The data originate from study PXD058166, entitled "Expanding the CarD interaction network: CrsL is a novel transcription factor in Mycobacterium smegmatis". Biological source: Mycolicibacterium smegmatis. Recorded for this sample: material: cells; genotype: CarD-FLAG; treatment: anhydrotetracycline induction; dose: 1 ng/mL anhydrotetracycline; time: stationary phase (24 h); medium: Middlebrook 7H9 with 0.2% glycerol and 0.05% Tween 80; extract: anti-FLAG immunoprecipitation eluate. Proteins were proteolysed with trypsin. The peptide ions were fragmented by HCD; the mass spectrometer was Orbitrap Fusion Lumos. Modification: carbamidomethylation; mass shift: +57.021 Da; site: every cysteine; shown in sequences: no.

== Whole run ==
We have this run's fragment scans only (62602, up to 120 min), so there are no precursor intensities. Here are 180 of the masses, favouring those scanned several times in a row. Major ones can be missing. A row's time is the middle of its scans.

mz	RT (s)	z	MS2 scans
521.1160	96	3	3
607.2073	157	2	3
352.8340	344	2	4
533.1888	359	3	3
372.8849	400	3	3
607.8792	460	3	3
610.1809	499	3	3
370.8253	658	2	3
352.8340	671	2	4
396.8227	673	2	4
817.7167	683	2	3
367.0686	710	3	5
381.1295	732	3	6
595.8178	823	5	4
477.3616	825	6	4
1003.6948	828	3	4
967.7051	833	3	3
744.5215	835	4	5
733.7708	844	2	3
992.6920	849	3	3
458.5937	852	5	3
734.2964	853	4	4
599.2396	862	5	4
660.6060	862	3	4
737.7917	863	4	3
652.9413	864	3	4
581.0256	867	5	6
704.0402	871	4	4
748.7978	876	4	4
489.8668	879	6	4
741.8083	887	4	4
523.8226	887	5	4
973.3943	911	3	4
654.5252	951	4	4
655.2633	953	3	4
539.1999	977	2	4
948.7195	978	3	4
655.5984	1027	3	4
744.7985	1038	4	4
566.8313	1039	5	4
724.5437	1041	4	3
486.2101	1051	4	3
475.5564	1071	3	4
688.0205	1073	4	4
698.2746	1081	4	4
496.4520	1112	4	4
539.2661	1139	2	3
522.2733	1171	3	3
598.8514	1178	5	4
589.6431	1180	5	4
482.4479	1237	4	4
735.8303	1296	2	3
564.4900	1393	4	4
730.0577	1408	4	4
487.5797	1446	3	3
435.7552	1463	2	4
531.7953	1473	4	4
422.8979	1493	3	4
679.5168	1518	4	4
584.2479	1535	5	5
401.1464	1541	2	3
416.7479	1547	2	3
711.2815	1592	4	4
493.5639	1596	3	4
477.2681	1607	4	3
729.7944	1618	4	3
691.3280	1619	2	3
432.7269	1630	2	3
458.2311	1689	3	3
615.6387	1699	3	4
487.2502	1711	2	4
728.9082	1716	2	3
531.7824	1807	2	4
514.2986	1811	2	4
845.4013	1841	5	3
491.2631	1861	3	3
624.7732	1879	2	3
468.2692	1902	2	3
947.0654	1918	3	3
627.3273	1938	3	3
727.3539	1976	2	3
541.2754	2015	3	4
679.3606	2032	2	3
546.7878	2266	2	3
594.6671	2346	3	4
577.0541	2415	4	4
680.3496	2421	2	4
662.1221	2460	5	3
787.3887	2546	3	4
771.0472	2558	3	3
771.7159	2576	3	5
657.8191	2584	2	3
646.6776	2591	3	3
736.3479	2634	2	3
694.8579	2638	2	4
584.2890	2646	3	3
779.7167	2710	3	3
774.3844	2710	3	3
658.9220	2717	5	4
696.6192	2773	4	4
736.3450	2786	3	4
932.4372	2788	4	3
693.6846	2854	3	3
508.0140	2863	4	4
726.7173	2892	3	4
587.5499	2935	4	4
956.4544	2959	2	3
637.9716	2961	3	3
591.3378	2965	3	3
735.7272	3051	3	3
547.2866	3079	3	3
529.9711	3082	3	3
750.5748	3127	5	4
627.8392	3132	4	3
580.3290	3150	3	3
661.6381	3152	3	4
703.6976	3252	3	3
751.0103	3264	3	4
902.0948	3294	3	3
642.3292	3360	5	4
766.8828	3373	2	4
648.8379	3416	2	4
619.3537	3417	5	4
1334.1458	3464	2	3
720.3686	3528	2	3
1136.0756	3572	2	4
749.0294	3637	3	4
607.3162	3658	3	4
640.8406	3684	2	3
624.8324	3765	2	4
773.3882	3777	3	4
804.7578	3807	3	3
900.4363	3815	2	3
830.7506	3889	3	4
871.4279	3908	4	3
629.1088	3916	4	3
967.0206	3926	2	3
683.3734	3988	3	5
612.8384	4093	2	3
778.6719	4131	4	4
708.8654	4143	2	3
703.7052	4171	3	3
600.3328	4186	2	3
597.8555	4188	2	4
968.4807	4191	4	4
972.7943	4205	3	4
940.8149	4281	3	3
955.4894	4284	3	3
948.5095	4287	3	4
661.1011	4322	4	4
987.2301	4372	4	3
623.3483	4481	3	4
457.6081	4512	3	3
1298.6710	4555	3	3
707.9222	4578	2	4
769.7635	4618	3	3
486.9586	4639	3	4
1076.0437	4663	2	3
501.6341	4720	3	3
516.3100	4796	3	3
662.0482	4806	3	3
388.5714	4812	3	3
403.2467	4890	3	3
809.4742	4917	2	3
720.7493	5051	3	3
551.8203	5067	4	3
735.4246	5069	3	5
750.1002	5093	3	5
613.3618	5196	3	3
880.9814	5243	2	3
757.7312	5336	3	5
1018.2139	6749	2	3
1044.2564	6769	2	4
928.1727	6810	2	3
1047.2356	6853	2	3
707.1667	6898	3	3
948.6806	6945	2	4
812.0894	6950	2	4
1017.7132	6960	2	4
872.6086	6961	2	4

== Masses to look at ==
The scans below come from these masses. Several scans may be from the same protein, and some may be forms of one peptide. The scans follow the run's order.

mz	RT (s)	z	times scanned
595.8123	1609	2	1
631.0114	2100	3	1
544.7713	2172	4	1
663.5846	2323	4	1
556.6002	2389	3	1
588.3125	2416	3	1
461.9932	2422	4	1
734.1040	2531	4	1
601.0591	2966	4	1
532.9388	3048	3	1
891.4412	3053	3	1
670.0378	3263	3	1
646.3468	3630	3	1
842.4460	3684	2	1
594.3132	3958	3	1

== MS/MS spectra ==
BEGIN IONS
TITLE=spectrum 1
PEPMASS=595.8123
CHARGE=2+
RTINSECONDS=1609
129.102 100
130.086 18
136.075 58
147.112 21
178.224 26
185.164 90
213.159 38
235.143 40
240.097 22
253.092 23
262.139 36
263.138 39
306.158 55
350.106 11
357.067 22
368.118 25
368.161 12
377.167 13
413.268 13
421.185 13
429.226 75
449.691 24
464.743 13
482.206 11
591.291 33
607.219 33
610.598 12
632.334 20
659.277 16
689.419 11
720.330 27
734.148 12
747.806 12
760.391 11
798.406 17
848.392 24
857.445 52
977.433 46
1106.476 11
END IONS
Matched peaks: 632.334 [y6] | 760.391 [y7] | 857.445 [y8] | 429.226 [y8^2] | 464.743 [y9^2] | 263.138 [b2] | 235.143 [a2] | 136.075 [immonium Y]
Suggested sequence: YVAPQLADTGR
Conf.: 90%
From: Hydrolase, alpha/beta fold family protein, putative (MSMEG_1655, A0QSZ4)

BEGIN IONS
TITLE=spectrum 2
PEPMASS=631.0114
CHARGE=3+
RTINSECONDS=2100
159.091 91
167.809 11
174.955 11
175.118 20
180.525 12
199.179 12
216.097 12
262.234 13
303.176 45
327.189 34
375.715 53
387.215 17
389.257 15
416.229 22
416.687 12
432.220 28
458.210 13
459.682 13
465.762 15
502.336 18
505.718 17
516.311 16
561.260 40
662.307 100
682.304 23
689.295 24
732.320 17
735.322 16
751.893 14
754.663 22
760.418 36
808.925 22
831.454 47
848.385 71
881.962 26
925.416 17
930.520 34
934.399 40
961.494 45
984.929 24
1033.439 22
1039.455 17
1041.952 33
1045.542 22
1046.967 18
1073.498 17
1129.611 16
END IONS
Matched peaks: 760.418 [y6] | 831.454 [y7] | 416.229 [y7^2] | 930.520 [y8] | 465.762 [y8^2] | 1045.542 [y9] | 751.893 [y13^2] | 881.962 [y15^2] | 389.257 [b3] | 502.336 [b4] | 961.494 [b8]
Suggested sequence: KFLLENTDVANEIEKK
Conf.: 99%
From: Protein RecA (recA, Q59560)
Likely co-fragmented peptide: NTDELRENWNESHRWDPQWTEEQR (5+, m/z 631.89): 175.118 [y1] | 216.097 [b2] | 303.176 [y2] | 432.220 [y3] | 561.260 [y4] | 662.307 [y5] | 848.385 [y6] | 1073.498 [y8]

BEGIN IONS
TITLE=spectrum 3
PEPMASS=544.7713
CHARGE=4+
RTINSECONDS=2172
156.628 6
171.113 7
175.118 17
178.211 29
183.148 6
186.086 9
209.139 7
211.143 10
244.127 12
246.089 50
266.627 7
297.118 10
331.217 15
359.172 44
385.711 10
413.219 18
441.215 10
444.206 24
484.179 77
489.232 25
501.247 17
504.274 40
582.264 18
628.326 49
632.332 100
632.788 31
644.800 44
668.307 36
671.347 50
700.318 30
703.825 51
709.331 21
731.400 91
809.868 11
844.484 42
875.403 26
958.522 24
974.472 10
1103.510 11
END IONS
Matched peaks: 175.118 [y1] | 331.217 [y2] | 489.232 [y8^2] | 582.264 [y10^2] | 632.788 [y11^2] | 668.307 [y12^2] | 703.825 [y13^2] | 501.247 [b4] | 671.347 [b6] | 385.711 [b7^2] | 244.127 [internal AAT]
Suggested sequence: HISYVAVAATADSLTDDDRR
Conf.: 90%
From: Hydrolase, alpha/beta fold family protein, putative (MSMEG_1655, A0QSZ4)
Likely co-fragmented peptide: MNLVQSIER (2+, m/z 545.29): 246.089 [b2] | 359.172 [b3] | 504.274 [y4] | 632.332 [y5] | 731.400 [y6] | 844.484 [y7] | 958.522 [y8]

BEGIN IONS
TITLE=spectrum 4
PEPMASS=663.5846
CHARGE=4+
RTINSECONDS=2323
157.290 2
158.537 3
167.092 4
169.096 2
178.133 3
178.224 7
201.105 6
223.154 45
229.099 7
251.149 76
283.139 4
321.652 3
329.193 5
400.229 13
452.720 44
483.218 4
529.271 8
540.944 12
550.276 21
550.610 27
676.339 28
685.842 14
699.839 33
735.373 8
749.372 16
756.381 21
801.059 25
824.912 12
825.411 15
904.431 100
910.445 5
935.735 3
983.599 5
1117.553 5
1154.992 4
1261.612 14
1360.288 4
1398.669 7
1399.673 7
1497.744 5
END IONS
Matched peaks: 329.193 [y3] | 400.229 [y4] | 529.271 [y5] | 676.339 [y6] | 904.431 [y8] | 452.720 [y8^2] | 910.445 [y17^2] | 801.059 [y23^3] | 251.149 [b2] | 756.381 [b15^2] | 824.912 [b16^2] | 550.276 [b16^3] | 223.154 [a2] | 169.096 [internal PA] | 201.105 [internal PM-CO] | 229.099 [internal PM] | 283.139 [internal PAN] | 483.218 [internal PANAE] | 550.610 [b16^3 13C] | 825.411 [b16^2 13C]
Suggested sequence: HLPANAEVTHLDGVGHVPMFEAPGR
Conf.: 90%
From: Hydrolase, alpha/beta fold family protein, putative (MSMEG_1655, A0QSZ4)

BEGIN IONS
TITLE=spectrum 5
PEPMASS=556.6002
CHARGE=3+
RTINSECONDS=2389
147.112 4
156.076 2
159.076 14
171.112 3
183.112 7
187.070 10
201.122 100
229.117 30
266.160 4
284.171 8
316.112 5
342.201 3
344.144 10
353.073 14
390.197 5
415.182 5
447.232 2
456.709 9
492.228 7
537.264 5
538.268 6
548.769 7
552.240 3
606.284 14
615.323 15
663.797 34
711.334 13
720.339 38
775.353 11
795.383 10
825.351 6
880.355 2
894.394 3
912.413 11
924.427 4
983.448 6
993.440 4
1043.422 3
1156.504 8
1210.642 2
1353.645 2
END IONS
Matched peaks: 147.112 [y1] | 284.171 [y2] | 447.232 [y3] | 615.323 [y5] | 775.353 [y6] | 912.413 [y7] | 456.709 [y7^2] | 983.448 [y8] | 492.228 [y8^2] | 548.769 [y9^2] | 606.284 [y10^2] | 663.797 [y11^2] | 720.339 [y12^2] | 229.117 [b2] | 342.201 [b3] | 266.160 [y2-H2O] | 711.334 [y12-H2O^2] | 201.122 [a2] | 344.144 [internal IDD] | 415.182 [internal DDLA]
Suggested sequence: DLIDDLAHCPAYHK
Conf.: 99%
From: Hydrolase, alpha/beta fold family protein, putative (MSMEG_1655, A0QSZ4)

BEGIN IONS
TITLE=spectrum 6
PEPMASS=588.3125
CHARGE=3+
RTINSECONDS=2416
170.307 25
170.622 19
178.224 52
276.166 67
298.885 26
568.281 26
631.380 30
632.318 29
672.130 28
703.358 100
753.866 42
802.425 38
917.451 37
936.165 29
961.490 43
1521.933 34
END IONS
Relative to scan 2, the neutral mass is about 128.10 Da lighter. The peaks in common include scan 2's b8. Shifted by that mass: that scan's y6 to 632.318 (y5 here), y7 to 703.358 (y6 here), y8 to 802.425 (y7 here), y9 to 917.451 (y8 here).
Matched peaks: 632.318 [y5] | 703.358 [y6] | 802.425 [y7] | 917.451 [y8] | 276.166 [b2] | 631.380 [b5] | 961.490 [b8]
Suggested sequence: KFLLENTDVANEIEK
Conf.: 90%
From: Protein RecA (recA, Q59560)

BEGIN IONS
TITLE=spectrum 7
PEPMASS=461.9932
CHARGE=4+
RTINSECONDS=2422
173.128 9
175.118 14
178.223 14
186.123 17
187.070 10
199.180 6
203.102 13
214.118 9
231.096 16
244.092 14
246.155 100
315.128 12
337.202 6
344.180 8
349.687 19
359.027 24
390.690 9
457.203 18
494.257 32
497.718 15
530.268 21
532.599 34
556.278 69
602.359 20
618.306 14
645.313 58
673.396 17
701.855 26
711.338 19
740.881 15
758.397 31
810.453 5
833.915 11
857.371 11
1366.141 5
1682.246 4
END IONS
Matched peaks: 175.118 [y1] | 349.687 [y5^2] | 530.268 [y8^2] | 645.313 [y10^2] | 701.855 [y11^2] | 758.397 [y12^2] | 173.128 [a2] | 344.180 [internal TEL]
Suggested sequence: VTELITEFVDRHTER
Conf.: 90%
From: Hydrolase, alpha/beta fold family protein, putative (MSMEG_1655, A0QSZ4)

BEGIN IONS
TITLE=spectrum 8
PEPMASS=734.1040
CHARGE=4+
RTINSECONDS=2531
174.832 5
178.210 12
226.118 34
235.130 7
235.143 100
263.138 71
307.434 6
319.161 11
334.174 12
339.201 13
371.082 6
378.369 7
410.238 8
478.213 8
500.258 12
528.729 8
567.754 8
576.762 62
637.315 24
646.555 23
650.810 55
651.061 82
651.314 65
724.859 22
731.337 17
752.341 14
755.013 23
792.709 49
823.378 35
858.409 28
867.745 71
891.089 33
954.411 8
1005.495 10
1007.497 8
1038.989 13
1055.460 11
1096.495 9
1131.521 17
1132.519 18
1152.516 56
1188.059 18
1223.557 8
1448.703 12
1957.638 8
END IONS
Matched peaks: 500.258 [y5] | 637.315 [y6] | 319.161 [y6^2] | 752.341 [y7] | 823.378 [y8] | 954.411 [y9] | 1055.460 [y10] | 1152.516 [y11] | 576.762 [y11^2] | 1223.557 [y12] | 1131.521 [y21^2] | 1188.059 [y22^2] | 650.810 [y24^4] | 891.089 [y25^3] | 263.138 [b2] | 334.174 [b3] | 567.754 [y11-H2O^2] | 235.143 [a2] | 226.118 [internal PQ] | 339.201 [internal PQL] | 410.238 [internal APQL] | 651.061 [y24^4 13C] | 651.314 [y24^4 13C2]
Suggested sequence: YVAPQLADTGRYEVFAPTMADHNGGPR
Conf.: 90%
From: Hydrolase, alpha/beta fold family protein, putative (MSMEG_1655, A0QSZ4)

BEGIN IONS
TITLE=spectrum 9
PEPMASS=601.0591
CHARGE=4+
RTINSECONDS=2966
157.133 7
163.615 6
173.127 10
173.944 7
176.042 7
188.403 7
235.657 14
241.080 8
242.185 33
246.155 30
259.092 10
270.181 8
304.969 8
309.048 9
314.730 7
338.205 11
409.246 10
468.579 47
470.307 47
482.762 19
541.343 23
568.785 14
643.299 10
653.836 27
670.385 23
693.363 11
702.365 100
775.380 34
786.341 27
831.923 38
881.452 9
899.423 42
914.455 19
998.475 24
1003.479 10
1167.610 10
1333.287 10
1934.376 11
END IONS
Matched peaks: 482.762 [y9^2] | 568.785 [y11^2] | 653.836 [y13^2] | 702.365 [y14^2] | 468.579 [y14^3] | 786.341 [b7] | 899.423 [b8] | 693.363 [y14-H2O^2] | 881.452 [y17-NH3^2] | 157.133 [a2]
Suggested sequence: ALDEHGYIVPGLGDAGDRIFGTK
Conf.: 90%
From: Uracil phosphoribosyltransferase (upp, I7FEH9)

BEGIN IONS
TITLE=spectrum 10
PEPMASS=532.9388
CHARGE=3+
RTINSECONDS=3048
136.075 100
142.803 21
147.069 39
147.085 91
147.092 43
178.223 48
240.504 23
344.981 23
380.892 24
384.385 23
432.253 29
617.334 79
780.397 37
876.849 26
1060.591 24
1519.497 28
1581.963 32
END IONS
Matched peaks: 432.253 [y4] | 617.334 [y6] | 780.397 [y7] | 136.075 [immonium Y]
Suggested sequence: QAEFDILYGQGISR
Conf.: 60%
From: Protein RecA (recA, Q59560), if the peptide is right

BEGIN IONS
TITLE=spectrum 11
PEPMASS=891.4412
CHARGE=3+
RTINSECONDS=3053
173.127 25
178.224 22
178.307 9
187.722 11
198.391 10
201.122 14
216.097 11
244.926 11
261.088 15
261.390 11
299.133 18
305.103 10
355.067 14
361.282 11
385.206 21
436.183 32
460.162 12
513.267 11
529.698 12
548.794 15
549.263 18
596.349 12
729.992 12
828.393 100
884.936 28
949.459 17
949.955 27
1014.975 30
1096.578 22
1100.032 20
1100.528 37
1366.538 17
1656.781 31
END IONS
Matched peaks: 436.183 [y3] | 549.263 [y4] | 1096.578 [y9] | 548.794 [y9^2] | 828.393 [y14^2] | 884.936 [y15^2] | 949.459 [y16^2] | 1014.975 [y17^2] | 1100.032 [y19^2] | 201.122 [b2] | 385.206 [b4-H2O] | 513.267 [b6-H2O] | 173.127 [a2] | 261.088 [internal ME] | 299.133 [internal PNS] | 949.955 [y16^2 13C] | 1100.528 [y19^2 13C]
Suggested sequence: SLTTAGLMELPNSCTPTHLVICEK
Conf.: 90%
From: Hydrolase, alpha/beta fold family protein, putative (MSMEG_1655, A0QSZ4)

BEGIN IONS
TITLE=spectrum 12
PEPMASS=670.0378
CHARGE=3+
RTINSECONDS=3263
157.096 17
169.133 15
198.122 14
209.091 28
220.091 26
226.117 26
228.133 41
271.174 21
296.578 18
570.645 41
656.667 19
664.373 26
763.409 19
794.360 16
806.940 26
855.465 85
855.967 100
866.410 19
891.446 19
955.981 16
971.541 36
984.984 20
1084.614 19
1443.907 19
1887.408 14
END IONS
Matched peaks: 664.373 [y6] | 971.541 [y9] | 1084.614 [y10] | 806.940 [y16^2] | 855.465 [y17^2] | 157.096 [b2] | 228.133 [b3] | 271.174 [y2-NH3] | 226.117 [internal APG] | 855.967 [y17^2 13C]
Suggested sequence: VGAAPGAESALIGHLYAAALR
Conf.: 90%
From: Substrate-binding region of ABC-type glycine betaine transport system (lpqZ, I7GDF8)

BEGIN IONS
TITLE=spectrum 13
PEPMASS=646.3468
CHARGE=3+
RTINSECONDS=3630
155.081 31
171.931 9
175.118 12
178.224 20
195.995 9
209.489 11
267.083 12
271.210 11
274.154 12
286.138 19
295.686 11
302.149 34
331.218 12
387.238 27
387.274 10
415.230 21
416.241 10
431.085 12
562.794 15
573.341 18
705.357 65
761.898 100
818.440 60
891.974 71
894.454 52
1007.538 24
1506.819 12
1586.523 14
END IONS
Matched peaks: 175.118 [y1] | 331.218 [y2] | 573.341 [y4] | 562.794 [y9^2] | 705.357 [y12^2] | 761.898 [y13^2] | 818.440 [y14^2] | 891.974 [y15^2] | 155.081 [b2] | 302.149 [b3] | 415.230 [b4] | 274.154 [a3] | 387.238 [a4] | 286.138 [internal DVA]
Suggested sequence: GPFLLDVAHLADDIERR
Conf.: 99%
From: Hydrolase, alpha/beta fold family protein, putative (MSMEG_1655, A0QSZ4)

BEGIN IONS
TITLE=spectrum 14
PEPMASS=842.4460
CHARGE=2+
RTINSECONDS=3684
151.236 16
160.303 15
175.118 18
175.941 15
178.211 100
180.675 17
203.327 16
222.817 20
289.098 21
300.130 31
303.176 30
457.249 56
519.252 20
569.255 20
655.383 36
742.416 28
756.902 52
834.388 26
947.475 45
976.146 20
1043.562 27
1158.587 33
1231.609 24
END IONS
Matched peaks: 175.118 [y1] | 457.249 [y4] | 655.383 [y6] | 742.416 [y7] | 1043.562 [y10] | 1158.587 [y11] | 300.130 [b4]
Suggested sequence: AGNGILDGMLSVVPNAR
Conf.: 90%
From: Uracil phosphoribosyltransferase (upp, I7FEH9)

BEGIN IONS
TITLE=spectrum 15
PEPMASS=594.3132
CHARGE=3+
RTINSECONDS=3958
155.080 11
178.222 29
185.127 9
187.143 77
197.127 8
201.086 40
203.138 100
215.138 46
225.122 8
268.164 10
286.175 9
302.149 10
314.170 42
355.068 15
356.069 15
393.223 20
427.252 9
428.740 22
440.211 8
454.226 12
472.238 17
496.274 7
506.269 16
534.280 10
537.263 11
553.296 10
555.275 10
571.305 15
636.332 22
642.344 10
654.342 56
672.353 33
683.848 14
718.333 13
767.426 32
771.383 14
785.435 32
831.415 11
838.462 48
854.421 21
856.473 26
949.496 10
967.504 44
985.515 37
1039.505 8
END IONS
Relative to scan 13, this peptide measures about 156.10 Da lighter. Shared peaks include that scan's b2 and b3. Shifted by that mass, divided by the ion's charge: scan 13's y13^2 to 683.848 (y12^2 here).
Matched peaks: 718.333 [y6] | 831.415 [y7] | 1039.505 [y9] | 683.848 [y12^2] | 155.080 [b2] | 302.149 [b3]
Suggested sequence: GPFLLDVAHLADDIER
Conf.: 90%
From: Hydrolase, alpha/beta fold family protein, putative (MSMEG_1655, A0QSZ4)

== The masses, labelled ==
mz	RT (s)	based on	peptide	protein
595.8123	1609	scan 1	YVAPQLADTGR	Hydrolase, alpha/beta fold family protein, putative (A0QSZ4)
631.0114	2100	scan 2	KFLLENTDVANEIEKK	recA
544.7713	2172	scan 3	HISYVAVAATADSLTDDDRR	Hydrolase, alpha/beta fold family protein, putative (A0QSZ4)
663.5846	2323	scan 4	HLPANAEVTHLDGVGHVPMFEAPGR	Hydrolase, alpha/beta fold family protein, putative (A0QSZ4)
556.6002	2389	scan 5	DLIDDLAHCPAYHK	Hydrolase, alpha/beta fold family protein, putative (A0QSZ4)
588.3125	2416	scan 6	KFLLENTDVANEIEK	recA
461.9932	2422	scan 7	VTELITEFVDRHTER	Hydrolase, alpha/beta fold family protein, putative (A0QSZ4)
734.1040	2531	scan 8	YVAPQLADTGRYEVFAPTMADHNGGPR	Hydrolase, alpha/beta fold family protein, putative (A0QSZ4)
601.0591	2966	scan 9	ALDEHGYIVPGLGDAGDRIFGTK	upp
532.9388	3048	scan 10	QAEFDILYGQGISR (uncertain)	recA, if the peptide is right
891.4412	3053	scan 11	SLTTAGLMELPNSCTPTHLVICEK	Hydrolase, alpha/beta fold family protein, putative (A0QSZ4)
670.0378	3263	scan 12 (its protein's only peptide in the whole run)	VGAAPGAESALIGHLYAAALR	lpqZ (rests on one peptide)
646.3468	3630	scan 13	GPFLLDVAHLADDIERR	Hydrolase, alpha/beta fold family protein, putative (A0QSZ4)
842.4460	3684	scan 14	AGNGILDGMLSVVPNAR	upp
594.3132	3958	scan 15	GPFLLDVAHLADDIER	Hydrolase, alpha/beta fold family protein, putative (A0QSZ4)

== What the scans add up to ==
- Scans 1, 3, 4, 5, 7, 8, 11, 13 and 15: 9 peptides of Hydrolase, alpha/beta fold family protein, putative (MSMEG_1655, A0QSZ4). These scans cover residues 34-77, 158-191, 196-219 and 235-274 of its 279 residues.
- Scans 2 and 6: 2 peptides of Protein RecA (recA, Q59560). These scans cover residues 309-324 of its 349 residues. Scan 10 may belong here too.
- Scans 9 and 14: 2 peptides of Uracil phosphoribosyltransferase (upp, I7FEH9). These scans cover residues 80-96 and 187-209 of its 209 residues.